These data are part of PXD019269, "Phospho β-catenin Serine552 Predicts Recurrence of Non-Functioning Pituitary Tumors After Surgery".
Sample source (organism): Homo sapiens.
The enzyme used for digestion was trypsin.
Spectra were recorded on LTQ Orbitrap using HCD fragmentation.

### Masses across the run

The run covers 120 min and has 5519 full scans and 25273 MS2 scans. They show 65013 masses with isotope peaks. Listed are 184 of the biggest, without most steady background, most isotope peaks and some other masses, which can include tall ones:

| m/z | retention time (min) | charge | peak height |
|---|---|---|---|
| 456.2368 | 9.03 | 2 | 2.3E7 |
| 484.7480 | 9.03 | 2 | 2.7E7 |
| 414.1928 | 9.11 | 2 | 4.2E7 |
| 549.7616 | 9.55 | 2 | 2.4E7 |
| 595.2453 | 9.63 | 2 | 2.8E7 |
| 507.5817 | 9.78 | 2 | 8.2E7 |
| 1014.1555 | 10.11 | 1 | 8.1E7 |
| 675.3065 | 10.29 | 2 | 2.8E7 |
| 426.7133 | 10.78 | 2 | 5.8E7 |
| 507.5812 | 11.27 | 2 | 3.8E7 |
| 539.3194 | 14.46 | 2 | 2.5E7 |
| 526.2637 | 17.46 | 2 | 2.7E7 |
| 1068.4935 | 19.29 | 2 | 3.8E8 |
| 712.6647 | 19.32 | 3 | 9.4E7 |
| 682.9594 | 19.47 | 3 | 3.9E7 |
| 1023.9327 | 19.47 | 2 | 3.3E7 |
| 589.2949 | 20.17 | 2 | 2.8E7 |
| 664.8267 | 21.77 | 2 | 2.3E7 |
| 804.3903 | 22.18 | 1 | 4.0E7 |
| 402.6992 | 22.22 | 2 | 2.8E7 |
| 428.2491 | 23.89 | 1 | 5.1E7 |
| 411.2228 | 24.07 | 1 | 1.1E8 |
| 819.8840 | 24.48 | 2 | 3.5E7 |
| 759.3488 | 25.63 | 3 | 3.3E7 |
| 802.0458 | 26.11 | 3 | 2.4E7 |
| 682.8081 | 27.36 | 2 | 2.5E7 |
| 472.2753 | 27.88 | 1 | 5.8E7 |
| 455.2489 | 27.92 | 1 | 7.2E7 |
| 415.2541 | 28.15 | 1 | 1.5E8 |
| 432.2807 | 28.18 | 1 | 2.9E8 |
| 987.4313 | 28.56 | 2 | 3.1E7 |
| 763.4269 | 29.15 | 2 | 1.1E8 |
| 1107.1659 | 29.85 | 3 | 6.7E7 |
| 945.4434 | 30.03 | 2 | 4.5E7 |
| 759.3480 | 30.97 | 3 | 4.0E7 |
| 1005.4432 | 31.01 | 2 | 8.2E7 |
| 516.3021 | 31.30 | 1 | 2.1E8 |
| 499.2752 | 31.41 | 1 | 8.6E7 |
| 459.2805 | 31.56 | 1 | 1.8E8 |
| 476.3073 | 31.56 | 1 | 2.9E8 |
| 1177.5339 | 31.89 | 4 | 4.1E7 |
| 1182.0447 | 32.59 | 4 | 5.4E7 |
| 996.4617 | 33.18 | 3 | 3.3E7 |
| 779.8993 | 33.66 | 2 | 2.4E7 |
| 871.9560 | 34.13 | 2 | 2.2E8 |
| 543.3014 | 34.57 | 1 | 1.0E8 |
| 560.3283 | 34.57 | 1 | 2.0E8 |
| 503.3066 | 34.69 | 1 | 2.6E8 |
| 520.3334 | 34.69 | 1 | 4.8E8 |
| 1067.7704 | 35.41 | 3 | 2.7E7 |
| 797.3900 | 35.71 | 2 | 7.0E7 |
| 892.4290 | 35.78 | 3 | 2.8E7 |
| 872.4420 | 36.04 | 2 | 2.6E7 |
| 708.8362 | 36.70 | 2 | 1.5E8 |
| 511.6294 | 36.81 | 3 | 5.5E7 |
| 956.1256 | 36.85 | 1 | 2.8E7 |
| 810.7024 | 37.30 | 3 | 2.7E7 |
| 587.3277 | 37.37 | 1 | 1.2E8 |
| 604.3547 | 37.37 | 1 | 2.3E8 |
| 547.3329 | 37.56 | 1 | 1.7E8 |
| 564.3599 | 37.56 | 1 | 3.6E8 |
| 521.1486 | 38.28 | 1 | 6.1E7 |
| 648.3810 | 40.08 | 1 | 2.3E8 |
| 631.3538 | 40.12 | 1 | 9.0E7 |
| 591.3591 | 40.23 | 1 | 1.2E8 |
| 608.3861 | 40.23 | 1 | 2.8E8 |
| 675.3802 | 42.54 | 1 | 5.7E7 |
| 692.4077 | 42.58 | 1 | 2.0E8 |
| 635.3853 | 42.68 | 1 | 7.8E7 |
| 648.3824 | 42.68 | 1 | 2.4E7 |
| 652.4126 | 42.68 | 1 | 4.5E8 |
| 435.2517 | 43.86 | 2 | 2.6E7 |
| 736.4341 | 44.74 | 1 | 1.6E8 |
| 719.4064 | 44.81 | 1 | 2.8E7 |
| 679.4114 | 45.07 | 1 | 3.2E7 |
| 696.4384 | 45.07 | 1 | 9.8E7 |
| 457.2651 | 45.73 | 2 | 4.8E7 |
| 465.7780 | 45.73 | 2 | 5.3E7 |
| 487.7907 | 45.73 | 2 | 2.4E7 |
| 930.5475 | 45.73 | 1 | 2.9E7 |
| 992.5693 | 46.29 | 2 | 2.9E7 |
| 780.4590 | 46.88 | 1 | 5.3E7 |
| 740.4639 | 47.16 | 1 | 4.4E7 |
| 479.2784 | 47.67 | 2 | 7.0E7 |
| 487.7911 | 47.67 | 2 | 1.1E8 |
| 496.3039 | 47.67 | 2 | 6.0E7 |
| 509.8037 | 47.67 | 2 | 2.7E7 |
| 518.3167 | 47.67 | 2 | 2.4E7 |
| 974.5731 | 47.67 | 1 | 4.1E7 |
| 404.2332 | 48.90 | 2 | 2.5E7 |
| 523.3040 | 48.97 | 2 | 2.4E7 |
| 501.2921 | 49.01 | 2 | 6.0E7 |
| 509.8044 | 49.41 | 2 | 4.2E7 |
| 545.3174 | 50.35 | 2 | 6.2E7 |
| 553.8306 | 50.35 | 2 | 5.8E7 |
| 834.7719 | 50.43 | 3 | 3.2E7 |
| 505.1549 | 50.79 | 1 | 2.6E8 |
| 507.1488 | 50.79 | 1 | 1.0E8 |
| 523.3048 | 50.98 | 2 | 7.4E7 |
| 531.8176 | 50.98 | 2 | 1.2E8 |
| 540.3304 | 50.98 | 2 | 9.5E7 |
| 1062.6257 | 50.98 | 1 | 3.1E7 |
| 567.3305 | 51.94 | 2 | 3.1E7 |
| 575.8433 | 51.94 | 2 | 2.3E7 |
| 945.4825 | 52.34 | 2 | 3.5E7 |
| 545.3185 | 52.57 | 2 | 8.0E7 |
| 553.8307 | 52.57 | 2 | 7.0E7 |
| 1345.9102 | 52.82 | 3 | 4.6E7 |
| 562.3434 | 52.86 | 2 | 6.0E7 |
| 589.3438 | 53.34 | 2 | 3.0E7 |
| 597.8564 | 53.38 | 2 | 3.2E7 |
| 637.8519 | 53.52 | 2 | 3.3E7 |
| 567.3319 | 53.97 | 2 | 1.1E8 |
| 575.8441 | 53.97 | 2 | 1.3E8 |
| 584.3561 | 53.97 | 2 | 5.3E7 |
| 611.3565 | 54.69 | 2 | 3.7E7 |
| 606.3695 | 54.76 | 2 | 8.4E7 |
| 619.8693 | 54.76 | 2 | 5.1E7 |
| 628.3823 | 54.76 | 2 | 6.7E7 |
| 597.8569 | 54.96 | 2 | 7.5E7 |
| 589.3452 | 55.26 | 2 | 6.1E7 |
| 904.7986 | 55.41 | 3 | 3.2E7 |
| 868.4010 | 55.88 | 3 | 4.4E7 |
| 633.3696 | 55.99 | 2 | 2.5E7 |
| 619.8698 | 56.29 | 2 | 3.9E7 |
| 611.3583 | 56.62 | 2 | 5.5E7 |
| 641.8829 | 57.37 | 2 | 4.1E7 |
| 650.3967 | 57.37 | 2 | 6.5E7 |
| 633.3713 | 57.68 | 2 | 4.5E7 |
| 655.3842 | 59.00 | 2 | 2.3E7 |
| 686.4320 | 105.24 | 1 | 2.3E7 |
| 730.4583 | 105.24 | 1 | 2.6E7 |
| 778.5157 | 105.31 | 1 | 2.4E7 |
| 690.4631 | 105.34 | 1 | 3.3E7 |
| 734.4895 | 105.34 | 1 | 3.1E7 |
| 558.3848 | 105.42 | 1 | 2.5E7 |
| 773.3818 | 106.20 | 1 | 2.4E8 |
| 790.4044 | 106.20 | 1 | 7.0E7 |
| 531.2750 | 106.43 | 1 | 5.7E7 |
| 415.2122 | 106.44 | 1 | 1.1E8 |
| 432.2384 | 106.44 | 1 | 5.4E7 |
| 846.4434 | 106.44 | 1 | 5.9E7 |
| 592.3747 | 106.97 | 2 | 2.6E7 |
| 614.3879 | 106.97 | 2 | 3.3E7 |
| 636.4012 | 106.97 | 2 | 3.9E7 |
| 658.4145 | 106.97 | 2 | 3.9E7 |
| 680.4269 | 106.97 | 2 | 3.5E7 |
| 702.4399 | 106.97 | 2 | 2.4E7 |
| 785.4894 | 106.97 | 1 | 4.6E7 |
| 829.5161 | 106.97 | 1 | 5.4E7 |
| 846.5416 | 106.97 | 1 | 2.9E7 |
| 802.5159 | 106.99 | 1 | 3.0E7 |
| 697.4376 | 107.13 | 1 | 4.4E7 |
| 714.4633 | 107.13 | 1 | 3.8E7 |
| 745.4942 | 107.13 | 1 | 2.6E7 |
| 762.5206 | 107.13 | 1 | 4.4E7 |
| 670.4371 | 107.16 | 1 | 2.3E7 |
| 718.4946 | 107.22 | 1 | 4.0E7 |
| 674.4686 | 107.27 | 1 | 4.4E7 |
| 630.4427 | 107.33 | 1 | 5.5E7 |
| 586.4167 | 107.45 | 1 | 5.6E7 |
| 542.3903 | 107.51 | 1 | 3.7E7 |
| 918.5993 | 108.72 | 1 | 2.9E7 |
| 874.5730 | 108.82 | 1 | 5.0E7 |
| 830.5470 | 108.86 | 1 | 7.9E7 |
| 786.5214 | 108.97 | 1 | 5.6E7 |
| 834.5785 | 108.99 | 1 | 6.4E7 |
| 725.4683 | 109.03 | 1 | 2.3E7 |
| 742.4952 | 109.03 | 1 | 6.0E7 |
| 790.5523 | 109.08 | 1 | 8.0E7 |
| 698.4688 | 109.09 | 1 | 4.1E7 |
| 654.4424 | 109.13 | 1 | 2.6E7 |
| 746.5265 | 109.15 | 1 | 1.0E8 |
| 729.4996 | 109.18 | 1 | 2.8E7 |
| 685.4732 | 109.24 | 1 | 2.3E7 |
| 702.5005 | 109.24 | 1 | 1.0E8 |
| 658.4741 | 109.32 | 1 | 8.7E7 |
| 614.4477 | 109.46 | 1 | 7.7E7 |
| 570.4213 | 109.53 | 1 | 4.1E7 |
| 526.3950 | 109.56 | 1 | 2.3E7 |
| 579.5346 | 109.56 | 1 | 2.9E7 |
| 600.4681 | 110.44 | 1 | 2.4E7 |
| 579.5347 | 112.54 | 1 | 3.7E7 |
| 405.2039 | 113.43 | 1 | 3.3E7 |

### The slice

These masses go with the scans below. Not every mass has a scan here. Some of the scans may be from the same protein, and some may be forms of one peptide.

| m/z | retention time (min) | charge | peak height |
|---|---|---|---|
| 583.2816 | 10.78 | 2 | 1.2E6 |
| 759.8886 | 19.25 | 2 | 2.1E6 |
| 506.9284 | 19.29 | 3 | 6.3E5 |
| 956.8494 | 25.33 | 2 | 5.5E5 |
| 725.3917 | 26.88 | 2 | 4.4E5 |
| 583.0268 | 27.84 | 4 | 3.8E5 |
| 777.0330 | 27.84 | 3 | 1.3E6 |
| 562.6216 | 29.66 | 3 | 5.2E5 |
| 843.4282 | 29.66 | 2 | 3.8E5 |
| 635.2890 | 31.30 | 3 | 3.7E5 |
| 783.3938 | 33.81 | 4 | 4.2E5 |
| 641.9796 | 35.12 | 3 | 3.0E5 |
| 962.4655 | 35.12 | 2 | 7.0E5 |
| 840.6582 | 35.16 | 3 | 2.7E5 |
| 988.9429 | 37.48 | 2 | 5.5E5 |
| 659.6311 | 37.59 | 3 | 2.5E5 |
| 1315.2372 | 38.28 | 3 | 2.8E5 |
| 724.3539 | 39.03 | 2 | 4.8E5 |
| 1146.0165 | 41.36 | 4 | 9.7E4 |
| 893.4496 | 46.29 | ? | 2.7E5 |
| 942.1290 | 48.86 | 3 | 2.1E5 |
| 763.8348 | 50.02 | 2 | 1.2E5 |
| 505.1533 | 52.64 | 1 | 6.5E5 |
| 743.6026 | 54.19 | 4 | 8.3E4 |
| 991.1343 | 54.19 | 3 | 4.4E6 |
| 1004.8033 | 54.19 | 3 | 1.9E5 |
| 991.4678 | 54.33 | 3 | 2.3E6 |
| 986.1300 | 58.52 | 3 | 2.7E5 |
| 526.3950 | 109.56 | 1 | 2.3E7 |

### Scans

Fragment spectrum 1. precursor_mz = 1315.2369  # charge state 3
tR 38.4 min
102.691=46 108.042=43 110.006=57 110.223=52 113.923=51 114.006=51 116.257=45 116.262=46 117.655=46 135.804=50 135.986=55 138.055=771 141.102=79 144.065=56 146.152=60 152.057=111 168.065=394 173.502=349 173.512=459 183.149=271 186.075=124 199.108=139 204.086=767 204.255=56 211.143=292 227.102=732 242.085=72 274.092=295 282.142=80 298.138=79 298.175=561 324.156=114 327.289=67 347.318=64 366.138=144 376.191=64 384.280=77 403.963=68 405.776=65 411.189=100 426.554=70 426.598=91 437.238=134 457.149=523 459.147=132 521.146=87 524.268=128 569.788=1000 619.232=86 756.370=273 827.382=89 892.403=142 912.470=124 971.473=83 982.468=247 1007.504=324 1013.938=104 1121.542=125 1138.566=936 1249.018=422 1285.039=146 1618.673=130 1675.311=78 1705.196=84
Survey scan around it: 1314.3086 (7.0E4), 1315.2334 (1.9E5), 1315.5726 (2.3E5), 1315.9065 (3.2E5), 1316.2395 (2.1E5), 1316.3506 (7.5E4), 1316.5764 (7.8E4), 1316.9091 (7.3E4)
Fragment assignments: 282.142 (b3) | 298.138 (int APE) | 298.175 (int PLS) | 324.156 (int PEP) | 411.189 (b4) | 437.238 (int PEPL) | 524.268 (int PEPLS) | 569.788 (y12++) | 756.370 (y9) | 827.382 (y17++) | 912.470 (y10) | 1013.938 (y20++) | 1121.542 (y12-NH3) | 1138.566 (y12) | 1249.018 (y24++) | 1618.673 (y33++)
Sequences that fit: {"[Acetyl]-AAPEPLSPAGGAGEEAPEEDEDEAEAEDPERPNAGAGGGR": "60%", "something else": "40%"}
Source protein: MPN domain-containing protein (MPND, Q8N594), if the peptide is right

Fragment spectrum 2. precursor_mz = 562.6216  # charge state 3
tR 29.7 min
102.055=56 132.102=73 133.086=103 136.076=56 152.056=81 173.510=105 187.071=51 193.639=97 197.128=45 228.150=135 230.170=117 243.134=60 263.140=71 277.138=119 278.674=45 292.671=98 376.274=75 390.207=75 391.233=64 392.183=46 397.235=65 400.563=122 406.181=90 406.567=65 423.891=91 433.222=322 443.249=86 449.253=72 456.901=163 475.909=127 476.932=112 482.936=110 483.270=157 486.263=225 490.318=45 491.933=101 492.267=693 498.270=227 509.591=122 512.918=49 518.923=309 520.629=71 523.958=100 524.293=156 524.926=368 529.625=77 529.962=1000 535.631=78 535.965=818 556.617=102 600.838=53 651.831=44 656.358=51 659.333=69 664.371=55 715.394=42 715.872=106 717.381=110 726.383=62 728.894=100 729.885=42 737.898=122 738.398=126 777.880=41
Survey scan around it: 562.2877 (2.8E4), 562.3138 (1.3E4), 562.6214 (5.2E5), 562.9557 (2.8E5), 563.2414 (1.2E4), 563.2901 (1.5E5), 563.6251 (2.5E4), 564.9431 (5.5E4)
Fragment assignments: 102.055 (immonium E) | 132.102 (y1) | 193.639 (b1++) | 228.150 (b2-H3PO4++) | 230.170 (intact tag) | 243.134 (y2-H2O) | 277.138 (b2++) | 292.671 (b3-H3PO4++) | 406.181 (b4++) | 529.962 (p-H3PO4+++) | 556.617 (p-H2O+++) | 664.371 (b8-H3PO4++) | 728.894 (b9-H3PO4++) | 777.880 (b9++)
Sequences that fit: {"[TMT6plex]-RS[Phospho]EEK[TMT6plex]EAGEI": "99%"}
Source protein: Putative RNA-binding protein Luc7-like 1 (LUC7L, Q9NQ29)

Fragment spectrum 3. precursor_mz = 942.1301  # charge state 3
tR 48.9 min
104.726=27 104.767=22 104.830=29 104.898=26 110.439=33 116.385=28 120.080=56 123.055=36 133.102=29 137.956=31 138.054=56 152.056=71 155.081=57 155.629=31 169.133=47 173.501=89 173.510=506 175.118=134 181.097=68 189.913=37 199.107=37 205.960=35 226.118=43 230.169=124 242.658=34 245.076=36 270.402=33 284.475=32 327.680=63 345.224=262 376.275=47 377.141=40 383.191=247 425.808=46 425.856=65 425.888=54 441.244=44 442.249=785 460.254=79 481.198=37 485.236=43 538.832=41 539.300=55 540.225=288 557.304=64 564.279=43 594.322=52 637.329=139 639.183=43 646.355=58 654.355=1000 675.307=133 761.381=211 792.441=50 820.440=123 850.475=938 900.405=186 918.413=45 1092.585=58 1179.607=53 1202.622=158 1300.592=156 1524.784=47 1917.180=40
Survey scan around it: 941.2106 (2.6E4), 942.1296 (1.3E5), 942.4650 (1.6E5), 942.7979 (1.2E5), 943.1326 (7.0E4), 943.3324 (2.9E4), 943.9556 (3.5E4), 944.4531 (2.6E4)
Fragment assignments: 120.080 (immonium F) | 155.081 (int PG) | 175.118 (y1) | 181.097 (int PT-H2O) | 199.107 (int PT) | 226.118 (int QP) | 230.169 (intact tag) | 327.680 (y6++) | 345.224 (y3) | 383.191 (int PGLD) | 442.249 (b2-H3PO4) | 460.254 (y4) | 539.300 (b3-H3PO4) | 540.225 (b2) | 557.304 (y5) | 637.329 (y6-NH3) | 654.355 (y6) | 675.307 (int PTFSNQ) | 820.440 (b6-H3PO4) | 850.475 (y8) | 900.405 (b6-H2O) | 918.413 (b6) | 1092.585 (y10) | 1179.607 (y11) | 1202.622 (b10-H3PO4) | 1300.592 (b10) | 1524.784 (y14)
Sequences that fit: {"[TMT6plex]-ET[Phospho]PPPSPGLDPTFSNQPVPPDAVR": "99%"}
Source protein: MAGUK p55 subfamily member 2 (MPP2, Q14168)

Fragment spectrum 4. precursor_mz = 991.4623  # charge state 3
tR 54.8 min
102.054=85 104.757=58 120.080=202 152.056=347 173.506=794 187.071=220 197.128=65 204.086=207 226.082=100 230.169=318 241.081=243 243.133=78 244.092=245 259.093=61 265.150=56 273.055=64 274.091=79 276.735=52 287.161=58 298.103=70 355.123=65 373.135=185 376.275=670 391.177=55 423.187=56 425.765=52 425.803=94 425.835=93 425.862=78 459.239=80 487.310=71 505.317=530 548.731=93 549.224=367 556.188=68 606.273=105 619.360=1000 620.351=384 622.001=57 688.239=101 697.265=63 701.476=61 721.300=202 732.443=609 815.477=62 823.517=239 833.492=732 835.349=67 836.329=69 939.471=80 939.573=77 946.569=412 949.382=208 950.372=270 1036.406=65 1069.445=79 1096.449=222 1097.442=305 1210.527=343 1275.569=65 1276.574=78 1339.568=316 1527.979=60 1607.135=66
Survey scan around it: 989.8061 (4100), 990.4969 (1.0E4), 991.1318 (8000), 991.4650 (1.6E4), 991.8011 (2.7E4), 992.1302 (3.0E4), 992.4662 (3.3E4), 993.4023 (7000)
Fragment assignments: 102.054 (immonium E) | 120.080 (immonium F) | 187.071 (int EG) | 226.082 (int EN-H2O) | 230.169 (intact tag) | 241.081 (int EE-H2O) | 243.133 (int LE) | 244.092 (int EN) | 259.093 (int EE) | 355.123 (int EEN-H2O) | 373.135 (int EEN) | 376.275 (y1) | 459.239 (b2) | 487.310 (y2-H2O) | 505.317 (y2) | 606.273 (b3) | 619.360 (y3) | 721.300 (b4) | 732.443 (y4) | 815.477 (y5-H2O) | 833.492 (y5) | 836.329 (b5) | 946.569 (y6) | 950.372 (b6) | 1069.445 (a7) | 1097.442 (b7) | 1210.527 (b8) | 1275.569 (b9-CH4SO) | 1276.574 (b9-CH4SO iso1) | 1339.568 (b9)
Sequences that fit: {"[TMT6plex]-DNM[Oxidation]N[Deamidated]DNFLEGEEENELTLNEK[TMT6plex]": "98%"}
Source protein: Secretogranin-1 (CHGB, P05060)

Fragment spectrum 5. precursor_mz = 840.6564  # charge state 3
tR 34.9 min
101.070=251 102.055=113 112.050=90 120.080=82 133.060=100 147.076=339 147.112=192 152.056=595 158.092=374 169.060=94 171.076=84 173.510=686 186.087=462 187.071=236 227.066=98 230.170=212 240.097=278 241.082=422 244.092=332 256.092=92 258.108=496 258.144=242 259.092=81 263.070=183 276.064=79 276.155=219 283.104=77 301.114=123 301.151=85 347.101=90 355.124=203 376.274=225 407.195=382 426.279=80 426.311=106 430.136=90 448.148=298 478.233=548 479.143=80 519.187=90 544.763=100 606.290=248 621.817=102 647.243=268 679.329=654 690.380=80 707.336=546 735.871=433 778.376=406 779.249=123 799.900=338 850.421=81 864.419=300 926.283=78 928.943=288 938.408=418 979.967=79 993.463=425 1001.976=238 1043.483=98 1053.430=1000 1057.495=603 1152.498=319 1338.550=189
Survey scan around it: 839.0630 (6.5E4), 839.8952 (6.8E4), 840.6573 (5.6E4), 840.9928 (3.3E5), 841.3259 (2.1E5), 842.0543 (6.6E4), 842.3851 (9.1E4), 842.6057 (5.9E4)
Fragment assignments: none made
Sequences that fit: none found

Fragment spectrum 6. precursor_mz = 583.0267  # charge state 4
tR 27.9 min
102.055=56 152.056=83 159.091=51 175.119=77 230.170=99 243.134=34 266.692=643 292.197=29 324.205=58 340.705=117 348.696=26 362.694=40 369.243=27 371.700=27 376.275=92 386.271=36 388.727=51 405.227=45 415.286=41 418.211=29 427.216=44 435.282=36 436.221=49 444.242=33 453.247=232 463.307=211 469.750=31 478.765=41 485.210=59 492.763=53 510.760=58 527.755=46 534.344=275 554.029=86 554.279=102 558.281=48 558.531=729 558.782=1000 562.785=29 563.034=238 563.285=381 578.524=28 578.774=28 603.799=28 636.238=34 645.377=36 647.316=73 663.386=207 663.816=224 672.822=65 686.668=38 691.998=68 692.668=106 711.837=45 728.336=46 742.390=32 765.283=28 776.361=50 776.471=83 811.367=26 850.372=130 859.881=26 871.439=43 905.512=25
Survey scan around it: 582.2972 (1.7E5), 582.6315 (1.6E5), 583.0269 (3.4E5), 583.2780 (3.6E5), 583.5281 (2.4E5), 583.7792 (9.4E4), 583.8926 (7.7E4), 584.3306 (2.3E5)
Fragment assignments: 102.055 (immonium E) | 159.091 (immonium W) | 175.119 (y1) | 230.170 (intact tag) | 266.692 (y2++) | 324.205 (y3++) | 340.705 (b4-H3PO4++) | 386.271 (b1) | 388.727 (y4++) | 405.227 (b5-H3PO4++) | 444.242 (y5-H2O++) | 453.247 (y5++) | 469.750 (b6-H3PO4++) | 510.760 (y6++) | 558.531 (p-H3PO4++++) | 558.782 (p-H3PO4++++ iso1) | 578.524 (p-H2O++++) | 578.774 (p-NH3++++) | 603.799 (y7++) | 647.316 (y8++) | 663.816 (b9-H3PO4++) | 711.837 (y9++) | 728.336 (b10-H3PO4++) | 776.361 (y10++) | 850.372 (b12-H3PO4++)
Sequences that fit: {"[TMT6plex]-RPQS[Phospho]EESWDEEDK[TMT6plex]R": "99%"}
Source protein: Secretogranin-1 (CHGB, P05060)

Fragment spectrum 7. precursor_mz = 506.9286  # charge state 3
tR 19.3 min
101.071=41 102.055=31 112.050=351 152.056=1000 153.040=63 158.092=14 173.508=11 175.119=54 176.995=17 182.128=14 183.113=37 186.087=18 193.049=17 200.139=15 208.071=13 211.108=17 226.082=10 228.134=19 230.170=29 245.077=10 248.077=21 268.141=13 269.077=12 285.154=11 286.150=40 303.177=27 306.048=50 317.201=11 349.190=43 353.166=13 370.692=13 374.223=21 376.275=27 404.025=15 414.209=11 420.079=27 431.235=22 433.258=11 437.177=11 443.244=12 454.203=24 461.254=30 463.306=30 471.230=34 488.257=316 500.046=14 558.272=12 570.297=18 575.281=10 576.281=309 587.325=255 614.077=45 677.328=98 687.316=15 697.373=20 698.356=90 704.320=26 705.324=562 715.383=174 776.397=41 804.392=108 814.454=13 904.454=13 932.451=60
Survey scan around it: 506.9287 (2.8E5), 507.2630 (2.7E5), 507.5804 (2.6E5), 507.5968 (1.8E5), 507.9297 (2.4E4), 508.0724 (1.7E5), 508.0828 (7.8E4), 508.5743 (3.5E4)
Fragment assignments: 101.071 (immonium Q) | 102.055 (immonium E) | 158.092 (y1-NH3) | 175.119 (y1) | 186.087 (int GQ) | 200.139 (int VQ-CO) | 228.134 (int VQ) | 230.170 (intact tag) | 245.077 (int DE) | 285.154 (int QVG) | 286.150 (y2-NH3) | 303.177 (y2) | 317.201 (b1) | 374.223 (b2) | 414.209 (y3-NH3) | 431.235 (y3) | 433.258 (a3) | 443.244 (b3-H2O) | 461.254 (b3) | 471.230 (y4-NH3) | 488.257 (y4) | 558.272 (b4-H2O) | 570.297 (y5-NH3) | 576.281 (b4) | 587.325 (y5) | 677.328 (a5) | 687.316 (b5-H2O) | 698.356 (y6-NH3) | 705.324 (b5) | 715.383 (y6) | 776.397 (a6) | 804.392 (b6) | 814.454 (y7) | 904.454 (a7) | 932.451 (b7)
Sequences that fit: {"[TMT6plex]-SGSDEVQVGQQR": "99%"}
Source protein: Complement C3 (C3, P01024)

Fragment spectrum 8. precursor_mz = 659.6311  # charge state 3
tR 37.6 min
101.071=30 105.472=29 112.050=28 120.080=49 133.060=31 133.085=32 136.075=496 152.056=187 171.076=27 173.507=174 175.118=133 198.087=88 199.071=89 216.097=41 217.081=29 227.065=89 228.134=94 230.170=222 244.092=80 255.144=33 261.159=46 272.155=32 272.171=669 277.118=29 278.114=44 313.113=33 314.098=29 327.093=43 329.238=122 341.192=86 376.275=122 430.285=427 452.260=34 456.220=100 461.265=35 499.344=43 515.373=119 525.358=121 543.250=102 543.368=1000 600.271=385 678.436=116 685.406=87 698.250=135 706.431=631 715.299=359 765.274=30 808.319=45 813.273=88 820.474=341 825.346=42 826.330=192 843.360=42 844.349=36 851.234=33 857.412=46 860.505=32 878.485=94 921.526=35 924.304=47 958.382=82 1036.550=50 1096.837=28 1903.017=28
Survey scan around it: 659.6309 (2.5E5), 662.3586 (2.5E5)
Fragment assignments: 101.071 (immonium Q) | 136.075 (immonium Y) | 175.118 (y1) | 198.087 (int NT-H2O) | 199.071 (int TD-H2O) | 216.097 (int NT) | 217.081 (int TD) | 230.170 (intact tag) | 244.092 (int DQ) | 255.144 (y2-NH3) | 272.171 (y2) | 278.114 (int YN) | 329.238 (b1) | 341.192 (y3-H3PO4) | 430.285 (b2) | 456.220 (y4-H3PO4) | 515.373 (a3) | 525.358 (b3-H2O) | 543.250 (y5-H3PO4) | 543.368 (b3) | 600.271 (y6-H3PO4) | 678.436 (a4) | 698.250 (y6) | 706.431 (b4) | 715.299 (y7-H3PO4) | 813.273 (y7) | 820.474 (b5) | 843.360 (y8-H3PO4) | 921.526 (b6) | 924.304 (y8-NH3) | 958.382 (y9-H3PO4) | 1036.550 (b7)
Sequences that fit: {"[TMT6plex]-VTLYNTDQDGSDS[Phospho]PR": "99%"}
Source protein: Forkhead box protein J3 (FOXJ3, Q9UPW0)

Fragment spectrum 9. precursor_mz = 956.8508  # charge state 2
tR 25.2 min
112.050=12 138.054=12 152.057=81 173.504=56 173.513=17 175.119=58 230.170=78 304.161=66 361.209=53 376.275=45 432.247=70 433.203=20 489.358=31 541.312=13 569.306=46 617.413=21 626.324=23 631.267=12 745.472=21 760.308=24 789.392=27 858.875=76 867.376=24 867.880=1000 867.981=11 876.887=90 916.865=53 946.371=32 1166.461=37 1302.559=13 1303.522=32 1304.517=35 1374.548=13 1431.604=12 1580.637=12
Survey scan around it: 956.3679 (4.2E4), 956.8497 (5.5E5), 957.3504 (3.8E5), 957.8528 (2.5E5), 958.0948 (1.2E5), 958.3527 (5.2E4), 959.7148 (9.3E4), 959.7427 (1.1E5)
Fragment assignments: 175.119 (y1) | 230.170 (intact tag) | 304.161 (y2) | 361.209 (b1) | 432.247 (b2) | 433.203 (y3) | 541.312 (a3) | 569.306 (b3) | 626.324 (b4) | 631.267 (y5-H3PO4) | 760.308 (y6-H3PO4) | 946.371 (y8-H3PO4) | 1166.461 (b8-H2O)
Sequences that fit: {"[TMT6plex]-MAHGY[Phospho]GEES[Phospho]EEER": "99%"}
Source protein: Secretogranin-1 (CHGB, P05060)

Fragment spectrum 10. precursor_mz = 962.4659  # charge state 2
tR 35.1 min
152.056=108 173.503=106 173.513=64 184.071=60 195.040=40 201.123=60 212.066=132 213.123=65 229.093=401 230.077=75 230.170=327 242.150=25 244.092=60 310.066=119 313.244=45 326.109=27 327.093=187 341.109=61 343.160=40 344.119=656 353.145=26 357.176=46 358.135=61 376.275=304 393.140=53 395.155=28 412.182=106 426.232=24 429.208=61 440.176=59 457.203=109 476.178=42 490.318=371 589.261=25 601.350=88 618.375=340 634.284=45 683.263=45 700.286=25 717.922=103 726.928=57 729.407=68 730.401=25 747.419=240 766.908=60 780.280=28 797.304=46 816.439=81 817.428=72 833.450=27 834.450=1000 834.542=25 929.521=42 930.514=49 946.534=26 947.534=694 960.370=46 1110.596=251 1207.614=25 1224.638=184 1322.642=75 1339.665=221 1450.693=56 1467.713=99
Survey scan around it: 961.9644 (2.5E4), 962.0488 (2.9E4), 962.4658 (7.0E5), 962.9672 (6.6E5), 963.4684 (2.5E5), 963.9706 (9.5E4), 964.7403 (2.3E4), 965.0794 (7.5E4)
Fragment assignments: 201.123 (int LS) | 212.066 (b2-NH3) | 229.093 (b2) | 230.077 (int ND) | 230.170 (intact tag) | 242.150 (int LQ) | 244.092 (int QD) | 326.109 (b3-H2O) | 327.093 (b3-NH3) | 343.160 (int NDL) | 344.119 (b3) | 357.176 (int DLQ) | 358.135 (int QDN) | 376.275 (y1) | 393.140 (int DNY) | 429.208 (a4) | 440.176 (b4-NH3) | 457.203 (b4) | 490.318 (y2) | 601.350 (y3-NH3) | 618.375 (y3) | 683.263 (b6-NH3) | 700.286 (b6) | 729.407 (y4-H2O) | 747.419 (y4) | 797.304 (b7-NH3) | 816.439 (y5-H2O) | 817.428 (y5-NH3) | 834.450 (y5) | 929.521 (y6-H2O) | 930.514 (y6-NH3) | 947.534 (y6) | 960.370 (b8-NH3) | 1110.596 (y7) | 1207.614 (y8-NH3) | 1224.638 (y8) | 1322.642 (y9-NH3) | 1339.665 (y9) | 1450.693 (y10-NH3) | 1467.713 (y10)
Sequences that fit: {"NNDLQDNYLSEQNK[TMT6plex]": "99%"}
Source protein: Leucine zipper protein 1 (LUZP1, Q86V48)

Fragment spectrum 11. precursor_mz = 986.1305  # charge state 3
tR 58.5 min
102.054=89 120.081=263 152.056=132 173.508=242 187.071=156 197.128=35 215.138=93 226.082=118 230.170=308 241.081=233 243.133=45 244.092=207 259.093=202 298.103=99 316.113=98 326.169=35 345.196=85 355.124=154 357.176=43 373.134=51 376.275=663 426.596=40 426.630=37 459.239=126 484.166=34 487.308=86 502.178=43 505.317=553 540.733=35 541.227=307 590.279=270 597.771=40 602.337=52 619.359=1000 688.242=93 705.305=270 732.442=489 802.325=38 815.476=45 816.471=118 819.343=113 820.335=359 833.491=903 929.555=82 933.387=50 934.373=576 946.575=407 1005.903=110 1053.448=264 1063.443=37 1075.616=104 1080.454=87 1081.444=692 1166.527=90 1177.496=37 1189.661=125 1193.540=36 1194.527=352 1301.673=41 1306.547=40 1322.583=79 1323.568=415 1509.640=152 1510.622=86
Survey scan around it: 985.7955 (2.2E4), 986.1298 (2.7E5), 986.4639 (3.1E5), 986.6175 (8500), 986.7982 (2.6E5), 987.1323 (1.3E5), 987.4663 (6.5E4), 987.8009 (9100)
Against scan 4, this peptide measures about 16.00 Da lighter. Shared peaks include scan 4's b2, y1, y2, y3, y4, y5 and y6. Moved by the same mass: that scan's b3 to 590.279, b4 to 705.305, b5 to 820.335, b6 to 934.373, b7 to 1081.444.
Fragment assignments: 102.054 (immonium E) | 120.081 (immonium F) | 187.071 (int EG) | 197.128 (int LT-H2O) | 215.138 (int LT) | 226.082 (int EN-H2O) | 230.170 (intact tag) | 241.081 (int EE-H2O) | 243.133 (int LE) | 244.092 (int EN) | 259.093 (int EE) | 298.103 (int EGE-H2O) | 316.113 (int EGE) | 345.196 (b1) | 355.124 (int EEN-H2O) | 357.176 (int NEL) | 373.134 (int EEN) | 376.275 (y1) | 459.239 (b2) | 487.308 (y2-H2O) | 502.178 (int EEEN) | 505.317 (y2) | 590.279 (b3) | 602.337 (y3-NH3) | 619.359 (y3) | 705.305 (b4) | 732.442 (y4) | 802.325 (b5-H2O) | 815.476 (y5-H2O) | 816.471 (y5-NH3) | 820.335 (b5) | 833.491 (y5) | 929.555 (y6-NH3) | 934.373 (b6) | 946.575 (y6) | 1053.448 (a7) | 1075.616 (y7) | 1081.444 (b7) | 1166.527 (a8) | 1177.496 (b8-NH3) | 1189.661 (y8) | 1194.527 (b8) | 1301.673 (y9-NH3) | 1306.547 (b9-NH3) | 1323.568 (b9) | 1509.640 (b11)
Sequences that fit: {"[TMT6plex]-DNMN[Deamidated]DNFLEGEEENELTLNEK[TMT6plex]": "99%"}
Source protein: Secretogranin-1 (CHGB, P05060)

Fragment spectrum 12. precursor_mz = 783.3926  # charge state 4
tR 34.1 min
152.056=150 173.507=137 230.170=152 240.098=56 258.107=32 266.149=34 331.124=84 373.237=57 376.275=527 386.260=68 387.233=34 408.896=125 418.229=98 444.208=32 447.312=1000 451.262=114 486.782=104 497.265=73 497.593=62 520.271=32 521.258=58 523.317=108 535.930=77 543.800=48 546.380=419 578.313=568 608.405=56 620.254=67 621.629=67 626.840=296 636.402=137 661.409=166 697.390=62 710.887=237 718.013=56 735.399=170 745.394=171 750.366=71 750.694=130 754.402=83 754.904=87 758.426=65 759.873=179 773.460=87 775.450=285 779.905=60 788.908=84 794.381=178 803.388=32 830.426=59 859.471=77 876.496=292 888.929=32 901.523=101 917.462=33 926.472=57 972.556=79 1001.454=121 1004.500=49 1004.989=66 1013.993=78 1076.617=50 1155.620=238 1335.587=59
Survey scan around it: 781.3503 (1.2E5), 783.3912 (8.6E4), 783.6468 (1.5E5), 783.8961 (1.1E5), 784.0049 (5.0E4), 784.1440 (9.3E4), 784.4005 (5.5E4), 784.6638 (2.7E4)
Fragment assignments: 230.170 (intact tag) | 266.149 (int PPA) | 331.124 (int TND) | 376.275 (y1) | 386.260 (b2) | 387.233 (b5++) | 444.208 (int LTND) | 447.312 (y2) | 451.262 (b6++) | 486.782 (b7++) | 523.317 (b3) | 535.930 (b14+++) | 543.800 (b9++) | 546.380 (y3) | 578.313 (b10-H3PO4++) | 608.405 (a4) | 626.840 (b11-H3PO4++) | 636.402 (b4) | 661.409 (y4) | 710.887 (b13-H3PO4++) | 754.402 (b14-H3PO4++) | 754.904 (b14-H3PO4++ iso1) | 758.426 (y5-NH3) | 759.873 (b13++) | 773.460 (b5) | 775.450 (y5) | 794.381 (b14-H2O++) | 803.388 (b14++) | 859.471 (y6-NH3) | 876.496 (y6) | 901.523 (b6) | 972.556 (b7) | 1076.617 (y8) | 1155.620 (b10-H3PO4)
Sequences that fit: {"[TMT6plex]-GVHIHQAGGS[Phospho]PPASSTSSSSLTNDVAK[TMT6plex]": "99%"}
Source protein: Regulatory-associated protein of mTOR (RPTOR, Q8N122)

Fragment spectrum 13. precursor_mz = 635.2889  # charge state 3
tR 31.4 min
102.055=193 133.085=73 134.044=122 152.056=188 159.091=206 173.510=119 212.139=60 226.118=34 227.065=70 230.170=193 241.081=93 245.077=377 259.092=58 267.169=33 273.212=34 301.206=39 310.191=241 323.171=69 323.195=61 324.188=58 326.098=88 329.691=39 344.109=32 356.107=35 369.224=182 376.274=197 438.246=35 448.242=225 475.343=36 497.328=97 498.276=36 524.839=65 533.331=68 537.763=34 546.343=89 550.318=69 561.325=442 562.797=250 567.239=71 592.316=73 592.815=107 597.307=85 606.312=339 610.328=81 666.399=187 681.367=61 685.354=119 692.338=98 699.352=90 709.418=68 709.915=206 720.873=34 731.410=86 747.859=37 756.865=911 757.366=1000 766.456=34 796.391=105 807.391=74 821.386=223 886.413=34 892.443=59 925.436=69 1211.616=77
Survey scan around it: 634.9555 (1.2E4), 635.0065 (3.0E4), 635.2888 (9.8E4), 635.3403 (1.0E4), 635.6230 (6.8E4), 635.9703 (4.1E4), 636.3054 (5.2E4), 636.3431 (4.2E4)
Fragment assignments: 102.055 (immonium E) | 134.044 (y1) | 159.091 (immonium W) | 230.170 (intact tag) | 245.077 (y2-H2O) | 273.212 (a1) | 301.206 (b1) | 498.276 (b7++) | 562.797 (b8++) | 597.307 (b9-H2O++) | 606.312 (b9++) | 699.352 (b10++) | 747.859 (b11-H2O++) | 756.865 (b11++) | 757.366 (b11++ iso1) | 821.386 (b12++) | 1211.616 (b9)
Sequences that fit: {"[TMT6plex]-APRPQSEESWDEED": "99%"}
Source protein: Secretogranin-1 (CHGB, P05060)

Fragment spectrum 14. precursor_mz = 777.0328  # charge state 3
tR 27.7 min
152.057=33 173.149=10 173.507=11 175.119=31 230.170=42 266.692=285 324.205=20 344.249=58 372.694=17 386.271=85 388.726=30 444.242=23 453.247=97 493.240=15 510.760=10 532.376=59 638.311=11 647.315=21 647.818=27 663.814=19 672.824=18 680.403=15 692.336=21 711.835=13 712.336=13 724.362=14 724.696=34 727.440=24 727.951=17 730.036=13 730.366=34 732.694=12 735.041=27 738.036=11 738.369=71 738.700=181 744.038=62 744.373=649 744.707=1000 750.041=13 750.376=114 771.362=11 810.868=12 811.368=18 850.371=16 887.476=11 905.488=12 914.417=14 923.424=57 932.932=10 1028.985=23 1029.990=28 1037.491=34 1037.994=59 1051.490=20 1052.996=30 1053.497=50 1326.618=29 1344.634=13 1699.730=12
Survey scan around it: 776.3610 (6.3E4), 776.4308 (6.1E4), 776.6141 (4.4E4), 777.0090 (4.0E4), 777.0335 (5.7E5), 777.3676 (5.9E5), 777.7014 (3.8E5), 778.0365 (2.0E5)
Same neutral mass as scan 6, at another charge and at about the same time. The peaks in common include that scan's y1, y2++, y3++, y4++, y5++, y6++, y8++ and y9++.
Fragment assignments: 175.119 (y1) | 230.170 (intact tag) | 266.692 (y2++) | 324.205 (y3++) | 386.271 (b1) | 388.726 (y4++) | 444.242 (y5-H2O++) | 453.247 (y5++) | 510.760 (y6++) | 532.376 (y2) | 638.311 (y8-H2O++) | 647.315 (y8++) | 647.818 (y8++ iso1) | 663.814 (b9-H3PO4++) | 680.403 (b4-H3PO4) | 711.835 (y9++) | 712.336 (y9++ iso1) | 744.373 (p-H3PO4+++) | 744.707 (p-H3PO4+++ iso1) | 771.362 (p-NH3+++) | 810.868 (y11-H3PO4++) | 811.368 (y11-H3PO4++ iso1) | 850.371 (b12-H3PO4++) | 887.476 (y5-H2O) | 905.488 (y5) | 923.424 (y13-H3PO4++) | 1326.618 (b9-H3PO4) | 1699.730 (b12-H3PO4)
Sequences that fit: {"[TMT6plex]-RPQS[Phospho]EESWDEEDK[TMT6plex]R": "80%", "[TMT6plex]-RPQSEES[Phospho]WDEEDK[TMT6plex]R": "20%"}
The peaks do not settle the modification site.
Source protein: Secretogranin-1 (CHGB, P05060)

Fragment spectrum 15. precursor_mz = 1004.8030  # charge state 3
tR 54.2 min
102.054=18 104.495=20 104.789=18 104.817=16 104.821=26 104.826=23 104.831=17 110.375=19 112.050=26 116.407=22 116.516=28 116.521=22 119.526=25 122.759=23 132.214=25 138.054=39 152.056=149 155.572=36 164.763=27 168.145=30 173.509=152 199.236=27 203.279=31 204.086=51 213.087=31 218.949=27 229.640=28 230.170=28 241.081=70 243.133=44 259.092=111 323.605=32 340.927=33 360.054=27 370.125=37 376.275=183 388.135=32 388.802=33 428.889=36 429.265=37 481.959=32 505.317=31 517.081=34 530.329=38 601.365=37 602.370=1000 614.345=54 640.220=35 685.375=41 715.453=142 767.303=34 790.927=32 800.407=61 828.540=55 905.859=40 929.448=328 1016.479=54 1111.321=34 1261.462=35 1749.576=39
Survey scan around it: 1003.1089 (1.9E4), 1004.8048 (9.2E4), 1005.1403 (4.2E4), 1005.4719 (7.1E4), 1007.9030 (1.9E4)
Fragment assignments: 102.054 (immonium E) | 230.170 (intact tag) | 241.081 (int EE-H2O) | 243.133 (int EI) | 259.092 (int EE) | 370.125 (int EEE-H2O) | 376.275 (y1) | 388.135 (int EEE) | 429.265 (b2) | 505.317 (y2) | 602.370 (y3) | 614.345 (b4) | 685.375 (b5) | 715.453 (y4) | 800.407 (b6) | 828.540 (y5) | 929.448 (b7) | 1016.479 (b8)
Sequences that fit: {"[TMT6plex]-AQGQADESS[Phospho]ENEEEEIELIPEK[TMT6plex]": "95%"}
Source protein: Jerky protein homolog-like (JRKL, Q9Y4A0)

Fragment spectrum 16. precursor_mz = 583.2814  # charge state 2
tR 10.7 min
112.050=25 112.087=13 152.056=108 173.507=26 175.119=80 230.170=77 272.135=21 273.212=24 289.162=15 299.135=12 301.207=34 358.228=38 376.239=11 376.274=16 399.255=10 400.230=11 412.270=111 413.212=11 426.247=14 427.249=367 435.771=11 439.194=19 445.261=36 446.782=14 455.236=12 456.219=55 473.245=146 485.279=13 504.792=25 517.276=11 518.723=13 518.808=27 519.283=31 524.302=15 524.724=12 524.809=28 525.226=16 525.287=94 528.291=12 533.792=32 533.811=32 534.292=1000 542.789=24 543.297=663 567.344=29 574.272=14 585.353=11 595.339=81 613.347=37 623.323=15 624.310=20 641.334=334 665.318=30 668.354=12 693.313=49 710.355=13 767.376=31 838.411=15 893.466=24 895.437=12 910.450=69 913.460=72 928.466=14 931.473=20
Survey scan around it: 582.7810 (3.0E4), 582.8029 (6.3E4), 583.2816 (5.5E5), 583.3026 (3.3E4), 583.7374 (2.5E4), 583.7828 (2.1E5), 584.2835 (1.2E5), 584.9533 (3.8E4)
Fragment assignments: 112.087 (immonium R-NH3) | 175.119 (y1) | 230.170 (intact tag) | 272.135 (y2-NH3) | 273.212 (a1) | 289.162 (y2) | 299.135 (int PSN) | 301.207 (b1) | 358.228 (b2) | 427.249 (b3-H3PO4) | 455.236 (y4-H2O) | 456.219 (y4-NH3) | 473.245 (y4) | 524.302 (b4-H3PO4) | 525.226 (b3) | 534.292 (p-H3PO4++) | 574.272 (p-H2O++) | 595.339 (b5-H3PO4) | 623.323 (y6-H2O) | 624.310 (y6-NH3) | 641.334 (y6) | 665.318 (a5) | 693.313 (b5) | 710.355 (y7-H3PO4) | 767.376 (y8-H3PO4) | 893.466 (b8-H3PO4)
Sequences that fit: {"[TMT6plex]-AGS[Phospho]PAPSNR": "99%"}
Source protein: Histone-lysine N-methyltransferase SETD2 (SETD2, Q9BYW2)

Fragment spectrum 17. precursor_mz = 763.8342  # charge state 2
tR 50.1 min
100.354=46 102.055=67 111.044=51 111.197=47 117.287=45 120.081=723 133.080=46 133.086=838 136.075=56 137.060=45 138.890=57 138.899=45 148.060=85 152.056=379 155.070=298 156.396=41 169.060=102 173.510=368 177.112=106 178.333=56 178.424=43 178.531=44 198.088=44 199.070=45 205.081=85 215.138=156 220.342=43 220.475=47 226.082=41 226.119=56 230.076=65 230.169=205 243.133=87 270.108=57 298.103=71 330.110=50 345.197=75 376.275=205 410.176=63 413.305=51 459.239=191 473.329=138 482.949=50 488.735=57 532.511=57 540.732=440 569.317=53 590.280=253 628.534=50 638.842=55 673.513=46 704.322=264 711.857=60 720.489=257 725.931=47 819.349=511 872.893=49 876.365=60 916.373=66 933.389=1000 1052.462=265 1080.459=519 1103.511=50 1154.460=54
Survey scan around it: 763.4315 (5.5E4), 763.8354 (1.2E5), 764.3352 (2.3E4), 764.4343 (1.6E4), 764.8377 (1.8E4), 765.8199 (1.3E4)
Relative to scan 11, the neutral mass is about 1429.72 Da lighter. The peaks in common include that scan's b1, b2 and b3.
Fragment assignments: 102.055 (immonium E) | 120.081 (immonium F) | 148.060 (y1) | 205.081 (y2) | 230.169 (intact tag) | 345.197 (b1) | 459.239 (b2) | 590.280 (b3) | 704.322 (b4) | 819.349 (b5) | 916.373 (b6-NH3) | 933.389 (b6) | 1052.462 (a7) | 1080.459 (b7)
Sequences that fit: {"[TMT6plex]-DNMNDNFLEGE": "99%"}
Source protein: Secretogranin-1 (CHGB, P05060)

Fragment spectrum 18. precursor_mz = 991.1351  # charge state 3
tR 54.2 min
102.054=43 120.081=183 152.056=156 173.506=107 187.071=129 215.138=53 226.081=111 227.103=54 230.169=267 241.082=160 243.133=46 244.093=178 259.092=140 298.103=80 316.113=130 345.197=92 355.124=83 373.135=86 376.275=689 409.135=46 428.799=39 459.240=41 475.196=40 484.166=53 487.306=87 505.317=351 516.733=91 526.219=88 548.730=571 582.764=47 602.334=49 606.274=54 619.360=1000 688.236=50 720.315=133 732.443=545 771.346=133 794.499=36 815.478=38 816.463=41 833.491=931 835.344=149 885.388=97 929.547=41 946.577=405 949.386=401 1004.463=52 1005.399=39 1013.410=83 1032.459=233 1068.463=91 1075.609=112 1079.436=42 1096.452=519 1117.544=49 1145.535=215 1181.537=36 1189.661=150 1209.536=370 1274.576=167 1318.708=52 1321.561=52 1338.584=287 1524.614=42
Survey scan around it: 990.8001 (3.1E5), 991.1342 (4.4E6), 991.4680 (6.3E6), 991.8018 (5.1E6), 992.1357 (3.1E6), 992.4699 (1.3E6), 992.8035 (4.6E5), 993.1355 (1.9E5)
Against scan 4, the neutral mass is about 0.98 Da lighter. The peaks in common include that scan's b2, b3, y1, y2, y3, y4, y5 and y6. Shifted by that mass: that scan's b4 to 720.315, b5 to 835.344, b6 to 949.386, b7 to 1096.452, b8 to 1209.536.
Fragment assignments: 102.054 (immonium E) | 120.081 (immonium F) | 187.071 (int EG) | 215.138 (int LT) | 226.081 (int EN-H2O) | 230.169 (intact tag) | 241.082 (int EE-H2O) | 243.133 (int LE) | 244.093 (int EN) | 259.092 (int EE) | 298.103 (int EGE-H2O) | 316.113 (int EGE) | 345.197 (b1) | 355.124 (int EEN-H2O) | 373.135 (int EEN) | 376.275 (y1) | 459.240 (b2) | 487.306 (y2-H2O) | 505.317 (y2) | 602.334 (y3-NH3) | 606.274 (b3) | 619.360 (y3) | 720.315 (b4) | 732.443 (y4) | 771.346 (b5-CH4SO) | 815.478 (y5-H2O) | 816.463 (y5-NH3) | 833.491 (y5) | 835.344 (b5) | 885.388 (b6-CH4SO) | 929.547 (y6-NH3) | 946.577 (y6) | 949.386 (b6) | 1032.459 (b7-CH4SO) | 1068.463 (a7) | 1075.609 (y7) | 1079.436 (b7-NH3) | 1096.452 (b7) | 1117.544 (y17-H2O++) | 1145.535 (b8-CH4SO) | 1181.537 (a8) | 1189.661 (y8) | 1209.536 (b8) | 1274.576 (b9-CH4SO) | 1318.708 (y9) | 1321.561 (b9-NH3) | 1338.584 (b9)
Sequences that fit: {"[TMT6plex]-DNM[Oxidation]NDNFLEGEEENELTLNEK[TMT6plex]": "99%"}
Source protein: Secretogranin-1 (CHGB, P05060)

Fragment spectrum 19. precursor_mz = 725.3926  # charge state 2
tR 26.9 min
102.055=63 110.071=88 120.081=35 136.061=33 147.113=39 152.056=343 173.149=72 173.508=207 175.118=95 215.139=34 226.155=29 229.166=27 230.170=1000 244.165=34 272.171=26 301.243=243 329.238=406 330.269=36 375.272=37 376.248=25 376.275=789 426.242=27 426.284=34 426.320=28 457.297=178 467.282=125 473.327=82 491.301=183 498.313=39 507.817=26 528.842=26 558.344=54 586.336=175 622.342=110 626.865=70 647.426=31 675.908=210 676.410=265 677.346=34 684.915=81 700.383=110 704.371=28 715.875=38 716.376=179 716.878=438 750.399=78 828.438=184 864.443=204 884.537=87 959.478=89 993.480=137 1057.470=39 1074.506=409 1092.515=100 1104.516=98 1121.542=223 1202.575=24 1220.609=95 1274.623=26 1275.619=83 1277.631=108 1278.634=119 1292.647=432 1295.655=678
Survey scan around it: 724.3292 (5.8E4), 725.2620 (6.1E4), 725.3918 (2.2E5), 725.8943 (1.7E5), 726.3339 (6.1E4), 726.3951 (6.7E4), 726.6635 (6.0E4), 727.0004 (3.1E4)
Fragment assignments: 102.055 (immonium E) | 230.170 (intact tag) | 301.243 (a1) | 329.238 (b1) | 376.275 (y1) | 457.297 (b2) | 491.301 (y2) | 558.344 (a3) | 586.336 (b3) | 622.342 (y3) | 700.383 (b4) | 716.878 (p-NH3++) | 750.399 (y4) | 828.438 (b5) | 864.443 (y5) | 959.478 (b6) | 993.480 (y6) | 1057.470 (b7-NH3) | 1074.506 (b7) | 1104.516 (y7-NH3) | 1121.542 (y7)
Sequences that fit: {"[TMT6plex]-VQENQMDK[TMT6plex]": "99%"}
Source protein: Secretogranin-1 (CHGB, P05060)

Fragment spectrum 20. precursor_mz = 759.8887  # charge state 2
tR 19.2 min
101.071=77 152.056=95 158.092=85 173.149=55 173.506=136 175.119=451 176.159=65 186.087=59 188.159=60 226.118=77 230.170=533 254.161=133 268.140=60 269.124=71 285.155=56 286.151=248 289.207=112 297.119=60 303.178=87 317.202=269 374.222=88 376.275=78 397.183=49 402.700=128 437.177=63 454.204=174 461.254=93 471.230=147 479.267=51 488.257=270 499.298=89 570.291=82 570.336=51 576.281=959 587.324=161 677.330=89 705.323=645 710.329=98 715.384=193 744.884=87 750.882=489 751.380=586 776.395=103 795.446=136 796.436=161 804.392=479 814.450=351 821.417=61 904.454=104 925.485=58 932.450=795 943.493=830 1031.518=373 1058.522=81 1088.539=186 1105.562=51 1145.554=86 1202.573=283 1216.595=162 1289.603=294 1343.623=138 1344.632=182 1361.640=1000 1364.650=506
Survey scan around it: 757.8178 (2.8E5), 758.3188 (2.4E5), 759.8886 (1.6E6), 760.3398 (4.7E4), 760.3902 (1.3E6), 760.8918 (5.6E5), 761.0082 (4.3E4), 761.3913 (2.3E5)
Same neutral mass as scan 7, in a different charge state and at about the same time. Recurring here: that scan's b6, b7, y1, y2, y4, y5, y6 and y7.
Fragment assignments: 101.071 (immonium Q) | 158.092 (y1-NH3) | 175.119 (y1) | 186.087 (int GQ) | 230.170 (intact tag) | 285.155 (int QVG) | 286.151 (y2-NH3) | 289.207 (a1) | 303.178 (y2) | 317.202 (b1) | 374.222 (b2) | 461.254 (b3) | 471.230 (y4-NH3) | 488.257 (y4) | 576.281 (b4) | 587.324 (y5) | 677.330 (a5) | 705.323 (b5) | 715.384 (y6) | 750.882 (p-H2O++) | 751.380 (p-NH3++) | 776.395 (a6) | 804.392 (b6) | 814.450 (y7) | 904.454 (a7) | 925.485 (y8-H2O) | 932.450 (b7) | 943.493 (y8) | 1031.518 (b8) | 1058.522 (y9) | 1088.539 (b9) | 1145.554 (y10) | 1202.573 (y11) | 1216.595 (b10)
Sequences that fit: {"[TMT6plex]-SGSDEVQVGQQR": "99%"}
Source protein: Complement C3 (C3, P01024)

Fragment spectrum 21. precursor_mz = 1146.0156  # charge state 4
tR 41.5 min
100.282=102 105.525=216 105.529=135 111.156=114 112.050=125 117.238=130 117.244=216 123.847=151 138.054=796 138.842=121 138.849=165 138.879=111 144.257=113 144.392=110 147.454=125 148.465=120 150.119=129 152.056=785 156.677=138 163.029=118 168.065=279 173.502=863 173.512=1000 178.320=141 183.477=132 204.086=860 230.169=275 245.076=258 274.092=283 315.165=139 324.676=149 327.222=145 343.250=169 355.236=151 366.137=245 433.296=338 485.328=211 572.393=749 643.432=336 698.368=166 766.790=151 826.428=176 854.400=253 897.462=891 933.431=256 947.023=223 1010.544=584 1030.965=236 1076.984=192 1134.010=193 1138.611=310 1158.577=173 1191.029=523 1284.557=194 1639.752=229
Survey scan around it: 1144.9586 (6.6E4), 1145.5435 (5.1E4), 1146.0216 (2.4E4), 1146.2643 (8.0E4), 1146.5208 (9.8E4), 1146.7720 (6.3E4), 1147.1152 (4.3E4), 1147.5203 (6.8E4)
Fragment assignments: 230.169 (intact tag) | 433.296 (y2) | 698.368 (b4) | 826.428 (b5) | 854.400 (y13++) | 897.462 (b6) | 933.431 (y15++) | 1010.544 (b7) | 1076.984 (y18++) | 1134.010 (y19++) | 1138.611 (b8) | 1191.029 (y21++)
Sequences that fit: {"[TMT6plex]-FTGYQAIQQQSSSETEGEGGNTADASSEEEGDRVEEDGK[TMT6plex]": "90%"}
Source protein: Hepatoma-derived growth factor-related protein 3 (HDGFL3, Q9Y3E1)

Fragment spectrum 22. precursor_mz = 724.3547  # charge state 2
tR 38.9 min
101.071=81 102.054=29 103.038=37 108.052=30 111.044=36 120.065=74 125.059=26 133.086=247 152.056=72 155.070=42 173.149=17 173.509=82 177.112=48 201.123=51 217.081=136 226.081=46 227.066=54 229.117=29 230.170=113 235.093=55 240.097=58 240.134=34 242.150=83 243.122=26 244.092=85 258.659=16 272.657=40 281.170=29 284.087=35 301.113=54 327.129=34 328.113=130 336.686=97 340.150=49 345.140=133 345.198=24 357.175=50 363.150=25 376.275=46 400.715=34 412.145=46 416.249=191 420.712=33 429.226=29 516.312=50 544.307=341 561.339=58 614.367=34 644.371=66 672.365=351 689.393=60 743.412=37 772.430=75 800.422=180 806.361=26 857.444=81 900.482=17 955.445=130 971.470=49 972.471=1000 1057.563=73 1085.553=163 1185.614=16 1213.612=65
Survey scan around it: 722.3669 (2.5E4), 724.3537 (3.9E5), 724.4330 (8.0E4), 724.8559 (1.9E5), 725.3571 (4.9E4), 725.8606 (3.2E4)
Fragment assignments: 101.071 (immonium Q) | 102.054 (y1-H2O) | 120.065 (y1) | 201.123 (int DL-CO) | 217.081 (y2-H2O) | 229.117 (int DL) | 230.170 (intact tag) | 235.093 (y2) | 242.150 (int LQ) | 244.092 (int QD) | 301.113 (int QGD) | 345.140 (y3-H2O) | 357.175 (int DLQ) | 363.150 (y3) | 416.249 (b1) | 516.312 (a2) | 544.307 (b2) | 644.371 (a3) | 672.365 (b3) | 772.430 (a4) | 800.422 (b4) | 857.444 (b5) | 955.445 (b6-NH3) | 972.471 (b6) | 1057.563 (a7) | 1085.553 (b7) | 1185.614 (a8) | 1213.612 (b8)
Sequences that fit: {"[TMT6plex]-WQQQGDLQDT": "99%"}
Source protein: Secretogranin-1 (CHGB, P05060)

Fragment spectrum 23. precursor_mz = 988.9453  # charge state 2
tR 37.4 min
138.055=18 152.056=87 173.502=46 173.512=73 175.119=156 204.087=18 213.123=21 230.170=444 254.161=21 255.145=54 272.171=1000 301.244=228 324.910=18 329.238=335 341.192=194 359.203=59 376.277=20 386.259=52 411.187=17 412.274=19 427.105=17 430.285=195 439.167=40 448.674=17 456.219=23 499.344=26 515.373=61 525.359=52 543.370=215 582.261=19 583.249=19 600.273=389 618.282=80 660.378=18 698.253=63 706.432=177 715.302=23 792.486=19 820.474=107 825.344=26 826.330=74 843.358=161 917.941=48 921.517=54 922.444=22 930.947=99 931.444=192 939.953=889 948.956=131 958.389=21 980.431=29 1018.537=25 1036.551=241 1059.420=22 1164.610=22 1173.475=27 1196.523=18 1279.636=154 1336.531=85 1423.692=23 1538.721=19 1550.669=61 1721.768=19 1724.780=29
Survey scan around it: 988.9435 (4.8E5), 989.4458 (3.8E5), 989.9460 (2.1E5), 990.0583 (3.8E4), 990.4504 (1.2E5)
The same neutral mass as scan 8, at another charge and at about the same time. Recurring here: scan 8's b3, b4, b5, b6, b7, y1, y2 and y6.
Fragment assignments: 175.119 (y1) | 230.170 (intact tag) | 254.161 (y2-H2O) | 255.145 (y2-NH3) | 272.171 (y2) | 301.244 (a1) | 329.238 (b1) | 341.192 (y3-H3PO4) | 412.274 (b2-H2O) | 430.285 (b2) | 439.167 (y3) | 456.219 (y4-H3PO4) | 515.373 (a3) | 525.359 (b3-H2O) | 543.370 (b3) | 600.273 (y6-H3PO4) | 698.253 (y6) | 706.432 (b4) | 715.302 (y7-H3PO4) | 792.486 (a5) | 820.474 (b5) | 843.358 (y8-H3PO4) | 921.517 (b6) | 939.953 (p-H3PO4++) | 958.389 (y9-H3PO4) | 980.431 (p-NH3++) | 1018.537 (b7-H2O) | 1036.551 (b7) | 1164.610 (b8) | 1173.475 (y11-H3PO4) | 1279.636 (b9) | 1336.531 (y12-H3PO4) | 1423.692 (b11) | 1538.721 (b12) | 1550.669 (y14-H3PO4)
Sequences that fit: {"[TMT6plex]-VTLYNTDQDGSDS[Phospho]PR": "99%"}
Source protein: Forkhead box protein J3 (FOXJ3, Q9UPW0)

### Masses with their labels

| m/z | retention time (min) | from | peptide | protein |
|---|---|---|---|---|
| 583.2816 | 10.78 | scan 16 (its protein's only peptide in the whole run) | [TMT6plex]-AGS[Phospho]PAPSNR | SETD2 (rests on one peptide) |
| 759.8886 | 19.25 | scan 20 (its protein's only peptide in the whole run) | [TMT6plex]-SGSDEVQVGQQR | C3 (rests on one peptide) |
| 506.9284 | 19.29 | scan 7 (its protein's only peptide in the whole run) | [TMT6plex]-SGSDEVQVGQQR | C3 (rests on one peptide) |
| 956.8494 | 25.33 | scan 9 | [TMT6plex]-MAHGY[Phospho]GEES[Phospho]EEER | CHGB |
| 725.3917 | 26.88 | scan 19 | [TMT6plex]-VQENQMDK[TMT6plex] | CHGB |
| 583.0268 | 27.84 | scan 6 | [TMT6plex]-RPQS[Phospho]EESWDEEDK[TMT6plex]R | CHGB |
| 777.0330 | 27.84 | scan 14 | [TMT6plex]-RPQS[Phospho]EESWDEEDK[TMT6plex]R (site uncertain) | CHGB |
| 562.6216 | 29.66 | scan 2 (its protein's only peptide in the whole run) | [TMT6plex]-RS[Phospho]EEK[TMT6plex]EAGEI | LUC7L (rests on one peptide) |
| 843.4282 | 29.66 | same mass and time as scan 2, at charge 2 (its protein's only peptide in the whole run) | [TMT6plex]-RS[Phospho]EEK[TMT6plex]EAGEI | LUC7L (rests on one peptide) |
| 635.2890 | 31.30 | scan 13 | [TMT6plex]-APRPQSEESWDEED | CHGB |
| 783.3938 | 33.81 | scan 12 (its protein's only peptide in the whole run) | [TMT6plex]-GVHIHQAGGS[Phospho]PPASSTSSSSLTNDVAK[TMT6plex] | RPTOR (rests on one peptide) |
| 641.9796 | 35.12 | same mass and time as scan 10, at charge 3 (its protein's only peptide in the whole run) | NNDLQDNYLSEQNK[TMT6plex] | LUZP1 (rests on one peptide) |
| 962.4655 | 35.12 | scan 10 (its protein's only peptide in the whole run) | NNDLQDNYLSEQNK[TMT6plex] | LUZP1 (rests on one peptide) |
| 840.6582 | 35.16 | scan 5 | unlabelled | - |
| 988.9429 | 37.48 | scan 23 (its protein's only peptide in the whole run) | [TMT6plex]-VTLYNTDQDGSDS[Phospho]PR | FOXJ3 (rests on one peptide) |
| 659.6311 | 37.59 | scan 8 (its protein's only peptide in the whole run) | [TMT6plex]-VTLYNTDQDGSDS[Phospho]PR | FOXJ3 (rests on one peptide) |
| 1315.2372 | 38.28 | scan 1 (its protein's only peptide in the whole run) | [Acetyl]-AAPEPLSPAGGAGEEAPEEDEDEAEAEDPERPNAGAGGGR (uncertain) | MPND, if the peptide is right (rests on one peptide) |
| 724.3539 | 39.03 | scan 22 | [TMT6plex]-WQQQGDLQDT | CHGB |
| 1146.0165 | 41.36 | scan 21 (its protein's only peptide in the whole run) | [TMT6plex]-FTGYQAIQQQSSSETEGEGGNTADASSEEEGDRVEEDGK[TMT6plex] | HDGFL3 (rests on one peptide) |
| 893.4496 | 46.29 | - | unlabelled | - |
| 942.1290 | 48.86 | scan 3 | [TMT6plex]-ET[Phospho]PPPSPGLDPTFSNQPVPPDAVR | MPP2 |
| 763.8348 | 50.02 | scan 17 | [TMT6plex]-DNMNDNFLEGE | CHGB |
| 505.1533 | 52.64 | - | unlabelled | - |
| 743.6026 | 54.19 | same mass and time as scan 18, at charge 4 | [TMT6plex]-DNM[Oxidation]NDNFLEGEEENELTLNEK[TMT6plex] | CHGB |
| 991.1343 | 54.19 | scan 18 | [TMT6plex]-DNM[Oxidation]NDNFLEGEEENELTLNEK[TMT6plex] | CHGB |
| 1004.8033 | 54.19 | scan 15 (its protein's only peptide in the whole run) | [TMT6plex]-AQGQADESS[Phospho]ENEEEEIELIPEK[TMT6plex] | JRKL (rests on one peptide) |
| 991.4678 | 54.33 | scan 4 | [TMT6plex]-DNM[Oxidation]N[Deamidated]DNFLEGEEENELTLNEK[TMT6plex] | CHGB |
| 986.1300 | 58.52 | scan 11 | [TMT6plex]-DNMN[Deamidated]DNFLEGEEENELTLNEK[TMT6plex] | CHGB |
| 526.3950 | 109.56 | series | likely a PEG-type polymer or detergent, in a series with steps of C2H4O | - |

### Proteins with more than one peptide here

- Scans 4, 6, 9, 11, 13, 14, 17, 18, 19 and 22: 7 peptides of Secretogranin-1 (CHGB, P05060). These scans cover residues 372-387, 397-409, 448-455, 483-492 and 540-560 of its 677 residues.